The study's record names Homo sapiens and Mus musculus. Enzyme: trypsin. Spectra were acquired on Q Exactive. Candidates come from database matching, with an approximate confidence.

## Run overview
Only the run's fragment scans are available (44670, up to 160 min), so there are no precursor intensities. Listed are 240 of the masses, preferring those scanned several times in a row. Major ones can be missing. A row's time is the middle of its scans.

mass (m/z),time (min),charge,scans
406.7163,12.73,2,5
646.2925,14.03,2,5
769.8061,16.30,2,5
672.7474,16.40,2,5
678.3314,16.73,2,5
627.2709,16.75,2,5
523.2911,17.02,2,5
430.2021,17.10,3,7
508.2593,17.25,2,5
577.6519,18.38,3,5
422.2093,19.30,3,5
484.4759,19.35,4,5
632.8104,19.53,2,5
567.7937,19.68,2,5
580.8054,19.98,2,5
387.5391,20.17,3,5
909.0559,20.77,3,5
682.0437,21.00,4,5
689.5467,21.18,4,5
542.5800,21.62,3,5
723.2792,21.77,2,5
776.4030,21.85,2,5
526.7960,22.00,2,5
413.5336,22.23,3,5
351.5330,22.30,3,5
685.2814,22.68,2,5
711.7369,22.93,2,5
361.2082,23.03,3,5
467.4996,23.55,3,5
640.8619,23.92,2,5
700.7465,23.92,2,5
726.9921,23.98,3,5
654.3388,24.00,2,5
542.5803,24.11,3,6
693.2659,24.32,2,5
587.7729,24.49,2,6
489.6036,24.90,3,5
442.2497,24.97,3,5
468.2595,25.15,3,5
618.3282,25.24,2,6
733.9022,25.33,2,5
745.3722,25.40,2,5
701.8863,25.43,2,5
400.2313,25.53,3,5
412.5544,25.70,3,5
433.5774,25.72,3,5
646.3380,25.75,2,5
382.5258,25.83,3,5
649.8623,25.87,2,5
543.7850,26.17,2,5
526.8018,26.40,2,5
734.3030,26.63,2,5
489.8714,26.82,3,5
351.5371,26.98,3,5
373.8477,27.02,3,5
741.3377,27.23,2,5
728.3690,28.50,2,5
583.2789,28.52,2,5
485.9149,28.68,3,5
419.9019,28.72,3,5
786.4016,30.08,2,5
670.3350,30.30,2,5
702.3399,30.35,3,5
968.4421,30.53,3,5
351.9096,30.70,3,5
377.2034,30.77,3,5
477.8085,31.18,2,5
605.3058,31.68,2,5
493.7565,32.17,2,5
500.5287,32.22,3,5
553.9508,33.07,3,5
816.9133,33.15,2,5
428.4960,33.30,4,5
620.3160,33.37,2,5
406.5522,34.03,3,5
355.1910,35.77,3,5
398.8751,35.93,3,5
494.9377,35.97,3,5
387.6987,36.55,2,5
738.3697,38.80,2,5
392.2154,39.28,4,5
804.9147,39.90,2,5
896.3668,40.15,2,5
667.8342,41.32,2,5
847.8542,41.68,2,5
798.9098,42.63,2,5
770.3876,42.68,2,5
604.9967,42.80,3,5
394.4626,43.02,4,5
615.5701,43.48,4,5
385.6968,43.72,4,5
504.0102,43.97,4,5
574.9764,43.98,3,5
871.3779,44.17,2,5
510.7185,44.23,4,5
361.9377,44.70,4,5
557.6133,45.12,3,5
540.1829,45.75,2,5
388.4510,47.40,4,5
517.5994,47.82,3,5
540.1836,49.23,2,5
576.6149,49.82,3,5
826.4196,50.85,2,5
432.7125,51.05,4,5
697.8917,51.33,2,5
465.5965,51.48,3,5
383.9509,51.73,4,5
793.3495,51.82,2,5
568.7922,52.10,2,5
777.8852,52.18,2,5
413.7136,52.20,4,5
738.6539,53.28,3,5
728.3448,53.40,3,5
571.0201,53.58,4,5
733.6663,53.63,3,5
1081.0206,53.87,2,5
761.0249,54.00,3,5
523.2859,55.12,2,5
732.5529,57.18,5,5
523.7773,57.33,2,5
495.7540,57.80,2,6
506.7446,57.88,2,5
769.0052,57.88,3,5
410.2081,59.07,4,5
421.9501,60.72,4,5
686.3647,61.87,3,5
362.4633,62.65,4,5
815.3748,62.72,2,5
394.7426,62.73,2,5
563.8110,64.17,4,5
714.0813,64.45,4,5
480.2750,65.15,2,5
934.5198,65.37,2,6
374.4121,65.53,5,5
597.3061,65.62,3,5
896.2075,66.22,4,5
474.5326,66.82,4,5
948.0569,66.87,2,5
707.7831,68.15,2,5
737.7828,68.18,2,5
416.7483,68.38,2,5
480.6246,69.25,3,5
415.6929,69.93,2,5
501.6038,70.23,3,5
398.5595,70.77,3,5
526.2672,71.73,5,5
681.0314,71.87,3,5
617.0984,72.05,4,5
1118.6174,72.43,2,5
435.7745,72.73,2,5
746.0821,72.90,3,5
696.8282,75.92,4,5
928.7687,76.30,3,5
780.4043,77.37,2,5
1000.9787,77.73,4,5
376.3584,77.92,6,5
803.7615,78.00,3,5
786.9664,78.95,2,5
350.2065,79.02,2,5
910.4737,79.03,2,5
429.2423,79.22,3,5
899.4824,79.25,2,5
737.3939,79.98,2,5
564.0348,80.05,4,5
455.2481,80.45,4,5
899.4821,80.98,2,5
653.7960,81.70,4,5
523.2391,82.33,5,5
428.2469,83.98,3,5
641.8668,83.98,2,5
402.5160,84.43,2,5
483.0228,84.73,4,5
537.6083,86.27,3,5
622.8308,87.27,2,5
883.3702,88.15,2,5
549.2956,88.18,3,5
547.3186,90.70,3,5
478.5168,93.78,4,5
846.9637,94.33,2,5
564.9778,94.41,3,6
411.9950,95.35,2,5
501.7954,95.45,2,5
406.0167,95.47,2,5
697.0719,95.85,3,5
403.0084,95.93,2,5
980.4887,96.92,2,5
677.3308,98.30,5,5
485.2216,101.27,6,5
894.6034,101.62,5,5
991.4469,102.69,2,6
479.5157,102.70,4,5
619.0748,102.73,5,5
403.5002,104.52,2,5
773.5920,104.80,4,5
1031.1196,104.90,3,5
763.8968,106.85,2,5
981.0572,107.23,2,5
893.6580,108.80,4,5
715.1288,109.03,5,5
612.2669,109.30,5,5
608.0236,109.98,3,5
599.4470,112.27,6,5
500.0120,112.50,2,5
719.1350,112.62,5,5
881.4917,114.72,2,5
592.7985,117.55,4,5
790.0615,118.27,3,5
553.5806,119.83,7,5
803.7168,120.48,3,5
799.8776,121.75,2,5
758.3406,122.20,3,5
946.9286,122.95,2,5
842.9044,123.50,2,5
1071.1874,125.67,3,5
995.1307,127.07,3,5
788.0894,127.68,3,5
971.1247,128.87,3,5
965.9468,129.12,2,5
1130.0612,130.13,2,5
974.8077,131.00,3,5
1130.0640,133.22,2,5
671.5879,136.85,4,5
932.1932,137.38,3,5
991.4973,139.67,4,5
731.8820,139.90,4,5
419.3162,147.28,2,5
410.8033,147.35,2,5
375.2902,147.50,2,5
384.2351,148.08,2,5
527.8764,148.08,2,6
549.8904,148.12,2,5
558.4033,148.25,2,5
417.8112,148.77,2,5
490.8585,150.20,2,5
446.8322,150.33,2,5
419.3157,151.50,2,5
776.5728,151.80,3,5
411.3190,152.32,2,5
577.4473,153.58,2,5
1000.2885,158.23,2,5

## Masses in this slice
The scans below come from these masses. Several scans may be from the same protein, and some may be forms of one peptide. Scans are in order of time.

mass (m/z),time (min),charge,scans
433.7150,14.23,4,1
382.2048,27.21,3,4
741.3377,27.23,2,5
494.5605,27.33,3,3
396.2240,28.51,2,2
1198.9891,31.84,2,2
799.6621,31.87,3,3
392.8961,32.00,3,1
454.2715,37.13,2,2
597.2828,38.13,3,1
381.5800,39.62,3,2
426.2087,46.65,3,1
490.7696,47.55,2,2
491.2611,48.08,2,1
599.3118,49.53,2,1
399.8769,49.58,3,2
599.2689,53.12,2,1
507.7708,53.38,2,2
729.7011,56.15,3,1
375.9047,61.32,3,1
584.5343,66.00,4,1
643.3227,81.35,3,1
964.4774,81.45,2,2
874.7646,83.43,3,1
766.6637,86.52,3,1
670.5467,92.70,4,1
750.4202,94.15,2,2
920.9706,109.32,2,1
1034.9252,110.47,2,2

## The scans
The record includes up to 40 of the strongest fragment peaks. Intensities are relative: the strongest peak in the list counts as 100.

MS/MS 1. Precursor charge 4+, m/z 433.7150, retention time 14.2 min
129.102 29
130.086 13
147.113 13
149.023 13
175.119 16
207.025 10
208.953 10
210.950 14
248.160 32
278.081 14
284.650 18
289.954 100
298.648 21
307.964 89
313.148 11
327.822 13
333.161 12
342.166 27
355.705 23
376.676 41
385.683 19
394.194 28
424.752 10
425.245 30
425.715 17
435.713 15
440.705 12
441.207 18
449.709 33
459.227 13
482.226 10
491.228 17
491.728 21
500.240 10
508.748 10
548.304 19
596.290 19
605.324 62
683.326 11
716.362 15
Assigned peaks:
129.102	y1-H2O
130.086	y1-NH3
147.113	y1
248.160	y2
298.648	b6++
333.161	b7-H2O++
342.166	b7++
376.676	b8-H2O++
385.683	b8++
440.705	b9-H2O++
449.709	b9++
459.227	b5
491.228	b10-H2O++
548.304	y6
596.290	b6
605.324	y7
683.326	b7
716.362	y8-NH3
Possible peptides:
1) GRASSHSSQTQGGGSVTK, 99%
Protein: Prelamin-A/C (LMNA, P02545)

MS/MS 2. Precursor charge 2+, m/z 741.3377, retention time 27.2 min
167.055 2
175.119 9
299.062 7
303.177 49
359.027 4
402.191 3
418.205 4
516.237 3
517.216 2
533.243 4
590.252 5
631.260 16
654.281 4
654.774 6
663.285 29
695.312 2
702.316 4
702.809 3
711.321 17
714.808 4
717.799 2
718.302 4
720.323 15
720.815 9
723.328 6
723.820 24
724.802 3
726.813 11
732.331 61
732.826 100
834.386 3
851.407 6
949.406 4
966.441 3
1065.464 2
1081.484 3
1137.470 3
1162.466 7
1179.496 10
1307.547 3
Assigned peaks:
175.119	y1
303.177	y2
402.191	b4
418.205	y3
516.237	b5
590.252	b10++
631.260	b6
654.281	b11++
732.331	p-H2O++
732.826	p-NH3++
834.386	y6-NH3
851.407	y6
949.406	y7-NH3
966.441	y7
1162.466	b10-NH3
1179.496	b10
1307.547	b11
Possible peptides:
1) MGGRNDYRNDQR, 99%
Protein: TATA-binding protein-associated factor 2N (TAF15, Q92804)

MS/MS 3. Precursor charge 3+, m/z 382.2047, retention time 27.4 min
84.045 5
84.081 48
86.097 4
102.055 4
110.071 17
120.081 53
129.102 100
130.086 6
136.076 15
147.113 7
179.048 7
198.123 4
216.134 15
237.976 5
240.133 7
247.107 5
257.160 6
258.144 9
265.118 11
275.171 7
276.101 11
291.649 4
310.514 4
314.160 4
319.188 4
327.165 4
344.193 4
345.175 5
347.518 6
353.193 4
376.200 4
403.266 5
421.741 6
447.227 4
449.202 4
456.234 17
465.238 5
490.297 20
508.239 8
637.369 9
Assigned peaks:
84.045	imm E-H2O
84.081	imm K-NH3
102.055	imm E
120.081	imm F
129.102	y1-H2O
130.086	y1-NH3
136.076	imm Y
147.113	y1
198.123	b2-H2O
216.134	b2
257.160	y2-H2O
258.144	y2-NH3
275.171	y2
319.188	y5++
327.165	b3-H2O
344.193	internal SKQ
345.175	b3
353.193	y8+++
376.200	p-H2O+++
403.266	y3
456.234	y7-H2O++
465.238	y7++
490.297	y4
508.239	b4
637.369	y5
Possible peptides:
1) SKEYFSKQK, 99%
Protein: Peroxiredoxin-1 (PRDX1, Q06830)

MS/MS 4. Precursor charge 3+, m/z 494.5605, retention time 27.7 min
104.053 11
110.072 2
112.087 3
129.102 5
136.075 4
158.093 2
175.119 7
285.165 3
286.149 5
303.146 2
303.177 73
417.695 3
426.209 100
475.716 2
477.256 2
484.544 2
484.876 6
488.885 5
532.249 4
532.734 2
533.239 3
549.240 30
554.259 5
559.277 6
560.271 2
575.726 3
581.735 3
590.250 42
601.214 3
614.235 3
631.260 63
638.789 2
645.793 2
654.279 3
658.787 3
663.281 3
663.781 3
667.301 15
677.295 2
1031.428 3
The same neutral mass as scan 2, in a different charge state and at about the same time. The peaks in common include that scan's b6, b10++, b11++, y1 and y2.
Assigned peaks:
104.053	imm M
112.087	imm R-NH3
136.075	imm Y
158.093	y1-NH3
175.119	y1
285.165	y2-H2O
286.149	y2-NH3
303.177	y2
417.695	y6-NH3++
426.209	y6++
475.716	b8++
488.885	p-NH3+++
532.249	y4
532.734	b9++
549.240	internal RNDY
581.735	b10-NH3++
590.250	b10++
614.235	b6-NH3
631.260	b6
638.789	y10-NH3++
654.279	b11++
667.301	y11-NH3++
Possible peptides:
1) MGGRNDYRNDQR, 90%
Protein: TATA-binding protein-associated factor 2N (TAF15, Q92804)

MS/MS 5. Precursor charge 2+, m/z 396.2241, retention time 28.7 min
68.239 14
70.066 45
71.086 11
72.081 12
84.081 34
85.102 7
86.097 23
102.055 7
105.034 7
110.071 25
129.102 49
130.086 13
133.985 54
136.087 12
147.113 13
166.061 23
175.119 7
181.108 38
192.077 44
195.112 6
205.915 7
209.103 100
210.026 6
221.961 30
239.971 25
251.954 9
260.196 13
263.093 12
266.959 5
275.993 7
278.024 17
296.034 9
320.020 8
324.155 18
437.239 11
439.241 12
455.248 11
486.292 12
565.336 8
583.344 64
Assigned peaks:
70.066	imm P
84.081	imm K-NH3
86.097	imm L/I
102.055	imm E
110.071	imm H
129.102	y1-H2O
130.086	y1-NH3
147.113	y1
181.108	a2
195.112	internal PP
209.103	b2
260.196	y2
324.155	internal PPE
437.239	internal PPEL
486.292	y4
565.336	y5-H2O
583.344	y5
Possible peptides:
1) AHPPELK, 98%
Protein: Putative small nuclear ribonucleoprotein G-like protein 15 (SNRPGP15, A8MWD9) (or a close relative)

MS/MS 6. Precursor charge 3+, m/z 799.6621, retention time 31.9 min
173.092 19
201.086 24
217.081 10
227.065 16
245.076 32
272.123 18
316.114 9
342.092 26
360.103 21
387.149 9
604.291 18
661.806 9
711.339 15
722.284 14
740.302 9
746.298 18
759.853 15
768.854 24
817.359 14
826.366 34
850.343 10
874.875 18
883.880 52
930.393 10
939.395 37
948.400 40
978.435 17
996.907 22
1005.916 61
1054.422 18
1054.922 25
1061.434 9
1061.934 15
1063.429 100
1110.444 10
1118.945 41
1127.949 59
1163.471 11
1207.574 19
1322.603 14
Assigned peaks:
173.092	internal AE-CO
201.086	internal AE
217.081	internal DT
227.065	internal ED-H2O
245.076	internal ED
272.123	b3
316.114	internal AED
360.103	y3-H2O
387.149	b4
604.291	y10++
661.806	y11++
711.339	y12++
722.284	y6
759.853	y13-H2O++
768.854	y13++
817.359	y14-H2O++
826.366	y14++
850.343	y7
874.875	y15-H2O++
883.880	y15++
939.395	y16-H2O++
948.400	y16++
978.435	y8
996.907	y17-H2O++
1005.916	y17++
1054.422	y18-H2O++
1054.922	y18-NH3++
1063.429	y18++
1118.945	y19-H2O++
1127.949	y19++
1163.471	y20++
1207.574	y10
1322.603	y11
Possible peptides:
1) AAEDDEDDDVDTKKQKTDEDD, 99%
Protein: Prothymosin alpha (PTMA, P06454)

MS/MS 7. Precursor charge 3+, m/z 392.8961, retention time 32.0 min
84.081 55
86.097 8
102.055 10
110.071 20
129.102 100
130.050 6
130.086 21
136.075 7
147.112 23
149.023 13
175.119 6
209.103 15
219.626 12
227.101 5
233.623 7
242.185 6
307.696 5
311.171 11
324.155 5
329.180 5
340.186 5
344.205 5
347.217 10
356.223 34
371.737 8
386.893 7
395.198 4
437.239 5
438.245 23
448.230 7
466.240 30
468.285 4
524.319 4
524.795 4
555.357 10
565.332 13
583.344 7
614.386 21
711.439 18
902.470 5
Assigned peaks:
84.081	imm K-NH3
86.097	imm L/I
102.055	a1
110.071	imm H
129.102	y1-H2O
130.050	b1
130.086	y1-NH3
147.112	y1
209.103	internal AH
227.101	internal PE
233.623	b4++
242.185	internal LK
307.696	y5++
311.171	b3-H2O
324.155	internal PPE
329.180	b3
340.186	internal PEL
347.217	y6-H2O++
356.223	y6++
386.893	p-H2O+++
395.198	b7++
437.239	internal PPEL
438.245	a4
448.230	b4-H2O
466.240	b4
524.319	y9++
565.332	internal PPELK
614.386	y5
711.439	y6
902.470	b8
Possible peptides:
1) (+42.01)-SKAHPPELKK, 99%
Protein: Putative small nuclear ribonucleoprotein G-like protein 15 (SNRPGP15, A8MWD9) (or a close relative)

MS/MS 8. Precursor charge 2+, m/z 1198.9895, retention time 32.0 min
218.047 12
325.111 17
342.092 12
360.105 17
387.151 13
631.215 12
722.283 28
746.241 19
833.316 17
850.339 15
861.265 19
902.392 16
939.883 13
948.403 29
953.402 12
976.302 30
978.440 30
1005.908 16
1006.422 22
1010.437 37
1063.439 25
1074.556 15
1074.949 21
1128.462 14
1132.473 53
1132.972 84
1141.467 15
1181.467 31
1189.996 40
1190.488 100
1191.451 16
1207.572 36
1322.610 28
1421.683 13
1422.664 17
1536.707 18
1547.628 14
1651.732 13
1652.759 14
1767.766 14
Same neutral mass as scan 6, in a different charge state and at about the same time. Shared peaks include that scan's y6, y7, y8, y10, y11, y16++, y17++ and y18++.
Assigned peaks:
360.105	y3-H2O
387.151	b4
631.215	b6
722.283	y6
746.241	b7
833.316	y7-NH3
850.339	y7
861.265	b8
902.392	b16++
939.883	y16-NH3++
948.403	y16++
976.302	b9
978.440	y8
1005.908	y17++
1010.437	b18++
1063.439	y18++
1074.949	b19++
1132.473	b20++
1132.972	b20++ M+1
1189.996	p-H2O++
1190.488	p-NH3++
1207.572	y10
1322.610	y11
1421.683	y12
1536.707	y13
1547.628	b14
1651.732	y14
Possible peptides:
1) AAEDDEDDDVDTKKQKTDEDD, 99%
Protein: Prothymosin alpha (PTMA, P06454)

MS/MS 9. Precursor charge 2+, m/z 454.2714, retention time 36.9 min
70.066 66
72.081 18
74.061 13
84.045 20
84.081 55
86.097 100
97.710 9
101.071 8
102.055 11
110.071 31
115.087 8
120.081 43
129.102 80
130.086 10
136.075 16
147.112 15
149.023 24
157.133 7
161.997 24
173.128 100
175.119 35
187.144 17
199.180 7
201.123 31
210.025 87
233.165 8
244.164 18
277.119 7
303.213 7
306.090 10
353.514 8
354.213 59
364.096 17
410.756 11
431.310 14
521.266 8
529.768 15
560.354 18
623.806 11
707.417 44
Assigned peaks:
84.045	imm E-H2O
84.081	imm K-NH3
86.097	imm L/I
102.055	imm E
120.081	imm F
173.128	a2
175.119	y1
201.123	b2
277.119	internal FE
303.213	y2
354.213	y5++
410.756	y6++
431.310	y3
560.354	y4
707.417	y5
Possible peptides:
1) SLFEKKR, 99%
Protein: Matrin-3 (MATR3, P43243)

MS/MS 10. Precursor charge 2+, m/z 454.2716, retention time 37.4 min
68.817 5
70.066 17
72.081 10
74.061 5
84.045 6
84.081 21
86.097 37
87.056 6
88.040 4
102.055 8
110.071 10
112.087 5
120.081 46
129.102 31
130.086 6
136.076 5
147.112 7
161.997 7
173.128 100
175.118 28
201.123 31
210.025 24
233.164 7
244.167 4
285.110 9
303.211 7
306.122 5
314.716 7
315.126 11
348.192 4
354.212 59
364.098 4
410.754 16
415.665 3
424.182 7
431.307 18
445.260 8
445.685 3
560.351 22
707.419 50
The same precursor as scan 9. Recurring here: that scan's b2, y1, y2, y3, y4, y5, y5++ and y6++.
Assigned peaks:
84.045	imm E-H2O
84.081	imm K-NH3
86.097	imm L/I
102.055	imm E
112.087	imm R-NH3
120.081	imm F
173.128	a2
175.118	y1
201.123	b2
303.211	y2
348.192	b3
354.212	y5++
410.754	y6++
431.307	y3
445.260	p-H2O++
560.351	y4
707.419	y5
Possible peptides:
1) SLFEKKR, 99%
Protein: Matrin-3 (MATR3, P43243)

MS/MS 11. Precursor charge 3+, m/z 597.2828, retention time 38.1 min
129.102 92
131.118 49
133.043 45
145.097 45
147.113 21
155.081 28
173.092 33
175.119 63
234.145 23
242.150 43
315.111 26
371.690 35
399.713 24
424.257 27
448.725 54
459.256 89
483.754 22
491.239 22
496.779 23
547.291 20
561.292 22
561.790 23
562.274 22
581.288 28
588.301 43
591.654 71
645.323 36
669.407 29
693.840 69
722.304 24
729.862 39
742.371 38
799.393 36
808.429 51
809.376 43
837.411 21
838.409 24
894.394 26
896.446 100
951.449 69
Assigned peaks:
129.102	y1-H2O
133.043	imm C(cam)
145.097	a2
147.113	y1
155.081	b2-H2O
173.092	b2
234.145	y2
315.111	b3-H2O
371.690	y8++
448.725	y10++
491.239	y5
581.288	y13++
588.301	y6
645.323	y7
693.840	y15++
742.371	y8
799.393	y9
809.376	y17++
894.394	b9
896.446	y10
Possible peptides:
1) ATC(+57.02)APQHGAPGPGPADASK, 99%
Protein: Filamin-A (FLNA, P21333)

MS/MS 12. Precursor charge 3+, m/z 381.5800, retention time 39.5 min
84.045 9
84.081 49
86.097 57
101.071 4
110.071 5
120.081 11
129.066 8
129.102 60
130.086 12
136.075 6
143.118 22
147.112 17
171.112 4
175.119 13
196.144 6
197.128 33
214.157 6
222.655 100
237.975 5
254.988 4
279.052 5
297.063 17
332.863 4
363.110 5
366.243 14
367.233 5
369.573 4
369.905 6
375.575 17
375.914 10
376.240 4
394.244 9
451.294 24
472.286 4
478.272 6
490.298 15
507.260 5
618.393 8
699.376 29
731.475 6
Assigned peaks:
84.045	imm Q-NH3
84.081	imm K-NH3
86.097	imm L/I
101.071	a1
129.102	y1-H2O
130.086	y1-NH3
147.112	y1
214.157	a2
366.243	y6++
375.575	p-H2O+++
394.244	b4-H2O
451.294	y8++
472.286	y4-H2O
490.298	y4
618.393	y5
731.475	y6
Possible peptides:
1) QIGIIKTNKK, 99%
Protein: TATA-binding protein-associated factor 2N (TAF15, Q92804) (or a close relative)

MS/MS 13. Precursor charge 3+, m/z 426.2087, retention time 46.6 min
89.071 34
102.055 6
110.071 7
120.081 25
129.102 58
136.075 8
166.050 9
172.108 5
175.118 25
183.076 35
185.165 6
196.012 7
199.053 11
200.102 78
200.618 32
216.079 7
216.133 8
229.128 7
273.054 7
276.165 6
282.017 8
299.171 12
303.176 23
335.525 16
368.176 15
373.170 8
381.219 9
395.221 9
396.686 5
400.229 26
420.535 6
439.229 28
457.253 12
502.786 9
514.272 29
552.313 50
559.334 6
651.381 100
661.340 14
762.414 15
Assigned peaks:
102.055	imm E
120.081	imm F
175.118	y1
200.618	y4++
229.128	y5++
273.054	b2
303.176	y3
335.525	y10+++
373.170	b6-H2O++
395.221	y8++
400.229	y4
420.535	p-NH3+++
457.253	y5
502.786	y10++
514.272	y6
661.340	y7
Possible peptides:
1) C(+39.99)ESKKFGGPGAR, 75%
2) something else, 25%
Protein: Small ribosomal subunit protein uS9 (RPS16, P62249), if the peptide is right

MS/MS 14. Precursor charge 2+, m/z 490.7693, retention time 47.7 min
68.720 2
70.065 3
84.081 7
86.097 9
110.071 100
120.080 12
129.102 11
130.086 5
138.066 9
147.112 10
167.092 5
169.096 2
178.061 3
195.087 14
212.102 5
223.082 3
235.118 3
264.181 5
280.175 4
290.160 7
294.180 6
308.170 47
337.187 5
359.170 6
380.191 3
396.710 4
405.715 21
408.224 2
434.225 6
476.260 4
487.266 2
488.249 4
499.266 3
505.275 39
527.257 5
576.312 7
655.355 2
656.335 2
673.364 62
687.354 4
Assigned peaks:
70.065	imm P
84.081	imm K-NH3
86.097	imm L/I
110.071	imm H
120.080	imm F
129.102	y1-H2O
130.086	y1-NH3
147.112	y1
167.092	internal GH-CO
169.096	internal PA
195.087	internal GH
212.102	internal PN
235.118	internal HP
280.175	a3
290.160	b3-H2O
294.180	y2
308.170	b3
337.187	y6++
359.170	internal PNF
380.191	internal PAPN
405.715	y7++
408.224	y3
434.225	y8++
476.260	b5
487.266	y4-H2O
488.249	y4-NH3
505.275	y4
527.257	internal PAPNF
576.312	y5
656.335	y6-NH3
673.364	y6
687.354	b7
Possible peptides:
1) IGHPAPNFK, 99%
Protein: Peroxiredoxin-1 (PRDX1, Q06830)

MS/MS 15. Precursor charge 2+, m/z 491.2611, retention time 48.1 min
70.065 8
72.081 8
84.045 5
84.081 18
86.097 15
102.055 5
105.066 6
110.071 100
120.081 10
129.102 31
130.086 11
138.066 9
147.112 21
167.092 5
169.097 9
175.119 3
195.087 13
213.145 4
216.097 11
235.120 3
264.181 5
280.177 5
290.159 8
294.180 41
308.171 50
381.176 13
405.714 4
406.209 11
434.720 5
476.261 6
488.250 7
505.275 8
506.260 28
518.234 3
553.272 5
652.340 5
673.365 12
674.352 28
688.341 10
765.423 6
Relative to scan 14, the neutral mass is about 0.98 Da heavier. Recurring here: that scan's b3, b5, y1 and y2. Moved by the same mass, divided by the ion's charge: that scan's b7 to 688.341, y4 to 506.260, y6 to 674.352, y7++ to 406.209, y8++ to 434.720.
Assigned peaks:
70.065	imm P
84.081	imm K-NH3
86.097	imm L/I
110.071	imm H
120.081	imm F
129.102	y1-H2O
130.086	y1-NH3
147.112	y1
167.092	internal GH-CO
169.097	internal PA
195.087	internal GH
235.120	internal HP
280.177	a3
290.159	b3-H2O
294.180	y2
308.171	b3
381.176	internal PAPN(+0.98)
406.209	y7++
434.720	y8++
476.261	b5
488.250	y4-H2O
506.260	y4
674.352	y6
688.341	b7
Possible peptides:
1) IGHPAPN(+0.98)FK, 99%
Protein: Peroxiredoxin-1 (PRDX1, Q06830)

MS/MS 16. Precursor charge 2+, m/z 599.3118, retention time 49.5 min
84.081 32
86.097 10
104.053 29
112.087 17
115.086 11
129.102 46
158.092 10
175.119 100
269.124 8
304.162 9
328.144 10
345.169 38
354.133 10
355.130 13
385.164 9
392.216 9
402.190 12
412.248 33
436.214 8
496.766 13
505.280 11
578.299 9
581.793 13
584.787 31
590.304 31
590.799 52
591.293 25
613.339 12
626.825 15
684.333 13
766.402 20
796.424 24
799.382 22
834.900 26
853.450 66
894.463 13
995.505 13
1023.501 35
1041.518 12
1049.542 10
Assigned peaks:
86.097	imm L/I
104.053	imm M
112.087	imm R-NH3
158.092	y1-NH3
175.119	y1
304.162	y2
328.144	b3-NH3
345.169	b3
385.164	b4-NH3
402.190	b4
496.766	y9-NH3++
505.280	y9++
590.304	p-H2O++
590.799	p-NH3++
766.402	b8
796.424	y7
853.450	y8
894.463	b9
995.505	a10
1023.501	b10
1049.542	y10-NH3
Possible peptides:
1) MGRGPGPLQER, 99%
Protein: Matrin-3 (MATR3, P43243)

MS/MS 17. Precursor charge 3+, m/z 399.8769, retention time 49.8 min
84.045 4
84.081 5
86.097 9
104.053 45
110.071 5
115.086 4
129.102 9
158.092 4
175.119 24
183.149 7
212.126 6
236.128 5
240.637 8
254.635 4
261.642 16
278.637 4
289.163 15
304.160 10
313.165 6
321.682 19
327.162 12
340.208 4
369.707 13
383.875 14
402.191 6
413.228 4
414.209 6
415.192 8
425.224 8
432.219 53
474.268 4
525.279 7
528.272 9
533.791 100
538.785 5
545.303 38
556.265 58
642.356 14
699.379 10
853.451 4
Same neutral mass as scan 16, at another charge and at about the same time. Shared peaks include scan 16's b4, y1, y2 and y8.
Assigned peaks:
84.045	imm E-H2O
86.097	imm L/I
104.053	imm M
158.092	y1-NH3
175.119	y1
278.637	b6++
304.160	y2
313.165	y5-NH3++
321.682	y5++
327.162	b7++
402.191	b4
414.209	y3-H2O
415.192	y3-NH3
432.219	y3
525.279	y10-NH3++
528.272	y4-NH3
533.791	y10++
545.303	y4
556.265	b6
642.356	y5
699.379	y6
853.451	y8
Possible peptides:
1) MGRGPGPLQER, 99%
Protein: Matrin-3 (MATR3, P43243)

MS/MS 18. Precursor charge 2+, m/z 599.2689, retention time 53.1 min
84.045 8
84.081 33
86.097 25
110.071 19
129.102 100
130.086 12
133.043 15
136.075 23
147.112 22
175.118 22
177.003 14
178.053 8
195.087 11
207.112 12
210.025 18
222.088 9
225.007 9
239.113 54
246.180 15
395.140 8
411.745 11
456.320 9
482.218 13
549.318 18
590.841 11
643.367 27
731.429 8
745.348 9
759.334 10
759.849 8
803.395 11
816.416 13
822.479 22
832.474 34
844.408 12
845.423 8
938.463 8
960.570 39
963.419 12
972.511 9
Assigned peaks:
84.081	imm K-NH3
133.043	imm C(cam)
136.075	imm Y
175.118	y1
207.112	a2
395.140	b3
482.218	y7++
643.367	y5
803.395	y6
963.419	y7
Possible peptides:
1) YAC(+57.02)C(+57.02)PGWKR, 99%
Protein: Epidermal growth factor-like protein 7 (EGFL7, Q9UHF1)

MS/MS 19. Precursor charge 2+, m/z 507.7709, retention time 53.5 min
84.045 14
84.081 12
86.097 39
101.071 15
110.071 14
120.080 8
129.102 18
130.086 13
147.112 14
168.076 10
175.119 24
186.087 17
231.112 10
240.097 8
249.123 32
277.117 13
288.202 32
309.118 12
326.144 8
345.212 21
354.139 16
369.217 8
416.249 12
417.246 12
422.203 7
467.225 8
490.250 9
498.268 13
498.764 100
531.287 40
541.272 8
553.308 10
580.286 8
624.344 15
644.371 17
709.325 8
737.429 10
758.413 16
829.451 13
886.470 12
Assigned peaks:
84.045	imm E-H2O
86.097	imm L/I
101.071	a1
168.076	b2-H2O
175.119	y1
186.087	b2
240.097	b3-NH3
288.202	y2
354.139	b4-NH3
417.246	y3
467.225	b5-NH3
498.764	p-H2O++
531.287	y4
580.286	b6-H2O
644.371	y5
709.325	b7-H2O
758.413	y6
829.451	y7
886.470	y8
Possible peptides:
1) QGANINEIR, 99%
Protein: Poly(rC)-binding protein 1 (PCBP1, Q15365)
Probable second peptide in the scan: EFLAHAPTK (2+), giving y1 147.112, b2 277.117, y3 345.212, y4 416.249, y5 553.308, y6 624.344, y7 737.429

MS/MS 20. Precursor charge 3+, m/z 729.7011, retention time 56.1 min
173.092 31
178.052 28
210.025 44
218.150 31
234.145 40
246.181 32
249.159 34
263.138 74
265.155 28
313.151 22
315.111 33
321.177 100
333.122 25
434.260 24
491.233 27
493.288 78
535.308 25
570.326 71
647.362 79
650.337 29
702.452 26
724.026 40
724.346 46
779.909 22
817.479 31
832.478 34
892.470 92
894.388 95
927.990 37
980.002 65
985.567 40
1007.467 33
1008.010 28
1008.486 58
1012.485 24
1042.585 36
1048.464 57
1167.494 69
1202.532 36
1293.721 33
Against scan 11, the neutral mass is about 397.25 Da heavier. Shared peaks include that scan's b2 and b9. Shifted by that mass, divided by the ion's charge: scan 11's y6 to 985.567 (y10 here), y7 to 1042.585 (y11 here), y8++ to 570.326 (y12++ here), y10 to 1293.721 (y14 here), y10++ to 647.362 (y14++ here).
Assigned peaks:
173.092	b2
218.150	y2
315.111	b3-H2O
333.122	b3
491.233	internal PQHGA
493.288	y10++
570.326	y12++
647.362	y14++
702.452	y7
724.026	p-NH3+++
817.479	y8
892.470	y19++
894.388	b9
927.990	y20++
985.567	y10
1008.010	y21++
1012.485	b22-NH3++
1042.585	y11
1048.464	b11
1202.532	b13
1293.721	y14
Possible peptides:
1) ATC(+57.02)APQHGAPGPGPADASKVVAK, 99%
Protein: Filamin-A (FLNA, P21333)

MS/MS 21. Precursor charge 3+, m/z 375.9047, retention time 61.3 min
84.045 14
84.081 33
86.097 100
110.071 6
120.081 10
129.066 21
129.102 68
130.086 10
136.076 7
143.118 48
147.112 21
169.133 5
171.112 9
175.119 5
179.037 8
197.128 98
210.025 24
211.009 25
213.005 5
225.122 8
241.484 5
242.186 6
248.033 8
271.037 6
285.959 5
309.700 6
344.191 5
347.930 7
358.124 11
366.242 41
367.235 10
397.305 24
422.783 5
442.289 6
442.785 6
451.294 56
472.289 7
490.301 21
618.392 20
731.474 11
Relative to scan 12, the neutral mass is about 17.03 Da lighter. Shared peaks include scan 12's y1, y4, y5, y6, y6++ and y8++.
Assigned peaks:
84.045	a1
84.081	imm K-NH3
86.097	imm L/I
129.102	y1-H2O
130.086	y1-NH3
143.118	internal IG-CO
147.112	y1
171.112	internal IG
197.128	a2
225.122	b2
242.186	internal IK
309.700	y5++
344.191	internal KTN
366.242	y6++
422.783	y7++
442.289	y8-H2O++
442.785	y8-NH3++
451.294	y8++
472.289	y4-H2O
490.301	y4
618.392	y5
731.474	y6
Possible peptides:
1) (-17.03)-QIGIIKTNKK, 99%
Protein: TATA-binding protein-associated factor 2N (TAF15, Q92804) (or a close relative)

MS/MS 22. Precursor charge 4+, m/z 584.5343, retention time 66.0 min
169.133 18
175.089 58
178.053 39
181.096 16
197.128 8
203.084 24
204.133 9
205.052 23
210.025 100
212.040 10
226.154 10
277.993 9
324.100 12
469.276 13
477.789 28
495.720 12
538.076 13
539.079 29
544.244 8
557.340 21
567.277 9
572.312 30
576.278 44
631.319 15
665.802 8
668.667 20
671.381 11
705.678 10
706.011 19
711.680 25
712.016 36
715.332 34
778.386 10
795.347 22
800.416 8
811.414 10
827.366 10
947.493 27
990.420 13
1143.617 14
Assigned peaks:
175.089	a2
203.084	b2
204.133	y2
557.340	y5
572.312	y10++
668.667	y17+++
671.381	y6
711.680	y18+++
712.016	y18+++ M+1
800.416	y7
947.493	y8
1143.617	y10
Possible peptides:
1) AMESTESRHYPVFENPKQGK, 90%
Protein: Double-stranded RNA-specific adenosine deaminase (ADAR, P55265)

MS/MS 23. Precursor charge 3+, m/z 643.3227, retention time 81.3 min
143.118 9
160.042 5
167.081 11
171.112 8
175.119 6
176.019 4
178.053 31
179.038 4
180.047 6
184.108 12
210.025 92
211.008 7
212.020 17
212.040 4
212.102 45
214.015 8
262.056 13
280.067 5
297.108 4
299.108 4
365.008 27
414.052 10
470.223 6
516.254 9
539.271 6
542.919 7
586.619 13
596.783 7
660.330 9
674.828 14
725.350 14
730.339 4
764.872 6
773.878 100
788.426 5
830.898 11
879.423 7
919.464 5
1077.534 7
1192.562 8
Assigned peaks:
143.118	a2
171.112	b2
175.119	y1
470.223	internal PTGVD
539.271	y9++
586.619	y16+++
596.783	y10++
660.330	y5
674.828	y12++
725.350	y13++
764.872	y14-H2O++
773.878	y14++
788.426	y6
830.898	y15++
879.423	y16++
919.464	y7
1077.534	y9
1192.562	y10
Possible peptides:
1) VAPNPTGVDSAMKEEVQR, 99%
Protein: Epidermal growth factor-like protein 7 (EGFL7, Q9UHF1)

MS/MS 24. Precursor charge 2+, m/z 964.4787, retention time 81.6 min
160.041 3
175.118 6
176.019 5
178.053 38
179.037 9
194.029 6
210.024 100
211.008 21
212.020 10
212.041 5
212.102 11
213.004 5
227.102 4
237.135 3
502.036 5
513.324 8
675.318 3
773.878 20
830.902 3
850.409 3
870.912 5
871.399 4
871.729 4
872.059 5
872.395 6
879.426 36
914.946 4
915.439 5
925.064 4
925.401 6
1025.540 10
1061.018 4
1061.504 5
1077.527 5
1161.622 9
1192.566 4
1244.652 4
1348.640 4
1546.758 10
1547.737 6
Same neutral mass as scan 23, at another charge and at about the same time. Shared peaks include that scan's y1, y9, y10, y14++, y15++ and y16++.
Assigned peaks:
175.118	y1
773.878	y14++
830.902	y15++
870.912	y16-NH3++
879.426	y16++
914.946	y17++
1077.527	y9
1192.566	y10
1348.640	y12
1546.758	y14
Possible peptides:
1) VAPNPTGVDSAMKEEVQR, 90%
Protein: Epidermal growth factor-like protein 7 (EGFL7, Q9UHF1)

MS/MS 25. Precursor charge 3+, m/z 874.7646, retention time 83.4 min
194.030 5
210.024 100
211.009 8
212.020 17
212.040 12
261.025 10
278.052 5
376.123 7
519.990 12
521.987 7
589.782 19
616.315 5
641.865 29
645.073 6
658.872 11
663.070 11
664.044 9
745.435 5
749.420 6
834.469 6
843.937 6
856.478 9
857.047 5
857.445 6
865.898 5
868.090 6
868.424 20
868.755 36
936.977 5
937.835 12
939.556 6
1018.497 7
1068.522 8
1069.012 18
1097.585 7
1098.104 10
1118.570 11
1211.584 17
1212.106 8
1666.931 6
Assigned peaks: no assignments
Possible peptides: no peptide assigned

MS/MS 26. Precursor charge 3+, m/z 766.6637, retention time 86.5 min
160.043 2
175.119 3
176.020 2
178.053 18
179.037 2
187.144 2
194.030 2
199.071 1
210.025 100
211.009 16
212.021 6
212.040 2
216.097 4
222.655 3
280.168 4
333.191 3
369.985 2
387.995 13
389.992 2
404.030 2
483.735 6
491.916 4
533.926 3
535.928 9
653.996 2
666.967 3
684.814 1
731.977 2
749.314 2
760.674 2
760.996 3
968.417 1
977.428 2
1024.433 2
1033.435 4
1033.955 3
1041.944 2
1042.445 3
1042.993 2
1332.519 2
Assigned peaks:
175.119	y1
199.071	b2-NH3
216.097	b2
222.655	y3++
280.168	y4++
483.735	y7++
684.814	y10++
968.417	y15-H2O++
977.428	y15++
1033.435	y16-NH3++
1041.944	y16++
1042.445	y16++ M+1
1332.519	b11
Possible peptides:
1) SQESGYYDRMDYEDDRLR, 90%
Protein: Matrin-3 (MATR3, P43243)

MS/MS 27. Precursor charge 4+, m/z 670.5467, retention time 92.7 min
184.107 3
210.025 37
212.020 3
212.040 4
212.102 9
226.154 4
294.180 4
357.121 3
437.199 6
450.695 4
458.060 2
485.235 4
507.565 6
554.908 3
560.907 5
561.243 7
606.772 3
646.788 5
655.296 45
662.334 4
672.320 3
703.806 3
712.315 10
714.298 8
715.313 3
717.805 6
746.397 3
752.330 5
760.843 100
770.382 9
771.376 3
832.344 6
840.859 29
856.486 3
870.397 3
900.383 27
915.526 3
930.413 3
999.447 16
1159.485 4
Assigned peaks:
184.107	internal PN-CO
212.102	internal PN
226.154	internal PK
437.199	y11+++
450.695	b9++
485.235	internal PKSGD
507.565	y13+++
560.907	y14+++
561.243	y14+++ M+1
606.772	y10++
646.788	y11-NH3++
655.296	y11++
703.806	y12-NH3++
712.315	y12++
714.298	b8
752.330	y13-NH3++
760.843	y13++
832.344	y14-NH3++
840.859	y14++
900.383	b9
999.447	b10
1159.485	b11
Possible peptides:
1) GGDPKSGDWVC(+57.02)PNPSC(+57.02)GNMNFARR, 90%
Protein: TATA-binding protein-associated factor 2N (TAF15, Q92804)

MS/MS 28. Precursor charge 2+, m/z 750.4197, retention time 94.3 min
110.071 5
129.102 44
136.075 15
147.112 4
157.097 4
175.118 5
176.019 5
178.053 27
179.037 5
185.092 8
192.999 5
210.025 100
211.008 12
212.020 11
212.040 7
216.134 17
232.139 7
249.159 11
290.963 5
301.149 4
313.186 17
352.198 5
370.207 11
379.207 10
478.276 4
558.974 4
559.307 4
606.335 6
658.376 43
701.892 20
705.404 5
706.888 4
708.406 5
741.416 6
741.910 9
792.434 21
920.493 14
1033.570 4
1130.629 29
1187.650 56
Assigned peaks:
157.097	a2
175.118	y1
185.092	b2
216.134	internal SK
232.139	y2
313.186	b3
352.198	b4-H2O
370.207	b4
379.207	y3
478.276	y4
606.335	y5
658.376	y12++
701.892	y13++
705.404	y6
708.406	b7
741.416	p-H2O++
741.910	p-NH3++
792.434	y7
920.493	y8
1033.570	y9
1130.629	y10
1187.650	y11
Possible peptides:
1) PSKGPLQSVQVFGR, 99%
Protein: Small ribosomal subunit protein uS9 (RPS16, P62249)

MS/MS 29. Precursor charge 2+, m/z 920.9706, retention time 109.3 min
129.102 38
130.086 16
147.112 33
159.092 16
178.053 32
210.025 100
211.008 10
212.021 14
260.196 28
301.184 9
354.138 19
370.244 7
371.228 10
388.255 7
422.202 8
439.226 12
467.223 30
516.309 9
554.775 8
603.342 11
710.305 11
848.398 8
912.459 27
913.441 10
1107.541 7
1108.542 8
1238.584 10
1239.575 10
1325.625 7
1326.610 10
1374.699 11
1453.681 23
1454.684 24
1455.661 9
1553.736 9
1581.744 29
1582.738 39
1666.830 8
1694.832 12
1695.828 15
Assigned peaks:
129.102	y1-H2O
130.086	y1-NH3
147.112	y1
260.196	y2
354.138	b4
370.244	y3-H2O
371.228	y3-NH3
388.255	y3
439.226	a5
467.223	b5
516.309	y5
603.342	y6
710.305	b7
912.459	p-NH3++
1107.541	b10
1108.542	b10 M+1
1238.584	b11
1325.625	b12
1374.699	y12
1453.681	b14
1454.684	b14 M+1
1553.736	a15
1581.744	b15
1582.738	b15 M+1
1666.830	a16
1694.832	b16
1695.828	b16 M+1
Possible peptides:
1) (-17.03)-QGANINEIRQMSGAQIK, 99%
Protein: Poly(rC)-binding protein 1 (PCBP1, Q15365)

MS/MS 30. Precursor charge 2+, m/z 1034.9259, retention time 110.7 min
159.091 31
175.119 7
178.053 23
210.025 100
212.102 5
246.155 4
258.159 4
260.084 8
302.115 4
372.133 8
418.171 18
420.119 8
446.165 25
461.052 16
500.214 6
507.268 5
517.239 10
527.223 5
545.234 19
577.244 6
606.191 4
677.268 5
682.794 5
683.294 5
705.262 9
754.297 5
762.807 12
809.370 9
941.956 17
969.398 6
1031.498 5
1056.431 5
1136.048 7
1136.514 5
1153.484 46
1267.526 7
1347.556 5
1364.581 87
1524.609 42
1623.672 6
Assigned peaks:
159.091	imm W
175.119	y1
212.102	internal PN
246.155	y2
260.084	b3
372.133	internal C(+57.02)PN
418.171	a4
446.165	b4
507.268	y4
517.239	a5
527.223	b5-H2O
545.234	b5
577.244	y10++
677.268	a6
682.794	y12++
683.294	y12++ M+1
705.262	b6
754.297	y13-NH3++
762.807	y13++
809.370	y7
969.398	y8
1056.431	y9
1153.484	y10
1267.526	y11
1347.556	y12-NH3
1364.581	y12
1524.609	y13
1623.672	y14
Possible peptides:
1) SGDWVC(+57.02)PNPSC(+57.02)GNMNFAR, 99%
Protein: TATA-binding protein-associated factor 2N (TAF15, Q92804)

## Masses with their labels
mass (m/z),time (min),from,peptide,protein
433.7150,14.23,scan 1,GRASSHSSQTQGGGSVTK,LMNA
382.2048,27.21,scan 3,SKEYFSKQK,PRDX1
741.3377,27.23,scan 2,MGGRNDYRNDQR,TAF15
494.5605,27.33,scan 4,MGGRNDYRNDQR,TAF15
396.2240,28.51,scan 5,AHPPELK,SNRPGP15 (or a close relative)
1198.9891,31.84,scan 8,AAEDDEDDDVDTKKQKTDEDD,PTMA
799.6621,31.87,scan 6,AAEDDEDDDVDTKKQKTDEDD,PTMA
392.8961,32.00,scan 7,(+42.01)-SKAHPPELKK,SNRPGP15 (or a close relative)
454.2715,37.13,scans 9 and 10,SLFEKKR,MATR3
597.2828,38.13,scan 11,ATC(+57.02)APQHGAPGPGPADASK,FLNA
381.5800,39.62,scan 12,QIGIIKTNKK,TAF15 (or a close relative)
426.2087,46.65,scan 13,C(+39.99)ESKKFGGPGAR (uncertain),"RPS16, if the peptide is right"
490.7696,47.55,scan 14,IGHPAPNFK,PRDX1
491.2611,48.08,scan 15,IGHPAPN(+0.98)FK,PRDX1
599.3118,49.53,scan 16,MGRGPGPLQER,MATR3
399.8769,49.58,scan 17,MGRGPGPLQER,MATR3
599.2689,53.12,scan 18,YAC(+57.02)C(+57.02)PGWKR,EGFL7
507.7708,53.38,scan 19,QGANINEIR,PCBP1
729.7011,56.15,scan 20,ATC(+57.02)APQHGAPGPGPADASKVVAK,FLNA
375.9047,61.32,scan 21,(-17.03)-QIGIIKTNKK,TAF15 (or a close relative)
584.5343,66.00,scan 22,AMESTESRHYPVFENPKQGK,ADAR
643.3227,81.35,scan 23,VAPNPTGVDSAMKEEVQR,EGFL7
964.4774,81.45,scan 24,VAPNPTGVDSAMKEEVQR,EGFL7
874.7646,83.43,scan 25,unknown,-
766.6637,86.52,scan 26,SQESGYYDRMDYEDDRLR,MATR3
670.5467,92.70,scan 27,GGDPKSGDWVC(+57.02)PNPSC(+57.02)GNMNFARR,TAF15
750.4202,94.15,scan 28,PSKGPLQSVQVFGR,RPS16
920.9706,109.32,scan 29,(-17.03)-QGANINEIRQMSGAQIK,PCBP1
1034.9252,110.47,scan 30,SGDWVC(+57.02)PNPSC(+57.02)GNMNFAR,TAF15

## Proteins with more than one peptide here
- Scans 2, 4, 12, 21, 27 and 30: 4 peptides of TATA-binding protein-associated factor 2N (TAF15, Q92804). These scans cover residues 256-265, 350-373 and 577-588 of its 592 residues. 1 of the peptides could also come from a close relative.
- Scans 3, 14 and 15: 2 peptides of Peroxiredoxin-1 (PRDX1, Q06830). These scans cover residues 8-16 and 191-199 of its 199 residues.
- Scans 5 and 7: 2 peptides of Putative small nuclear ribonucleoprotein G-like protein 15 (SNRPGP15, A8MWD9). These scans cover residues 2-11 of its 76 residues. Each could also come from a close relative.
- Scans 9, 10, 16, 17 and 26: 3 peptides of Matrin-3 (MATR3, P43243). These scans cover residues 208-225 and 253-270 of its 847 residues.
- Scans 11 and 20: 2 peptides of Filamin-A (FLNA, P21333). These scans cover residues 2541-2563 of its 2647 residues.
- Scans 18, 23 and 24: 2 peptides of Epidermal growth factor-like protein 7 (EGFL7, Q9UHF1). These scans cover residues 86-94 and 185-202 of its 273 residues.
- Scans 19 and 29: 2 peptides of Poly(rC)-binding protein 1 (PCBP1, Q15365). These scans cover residues 298-314 of its 356 residues.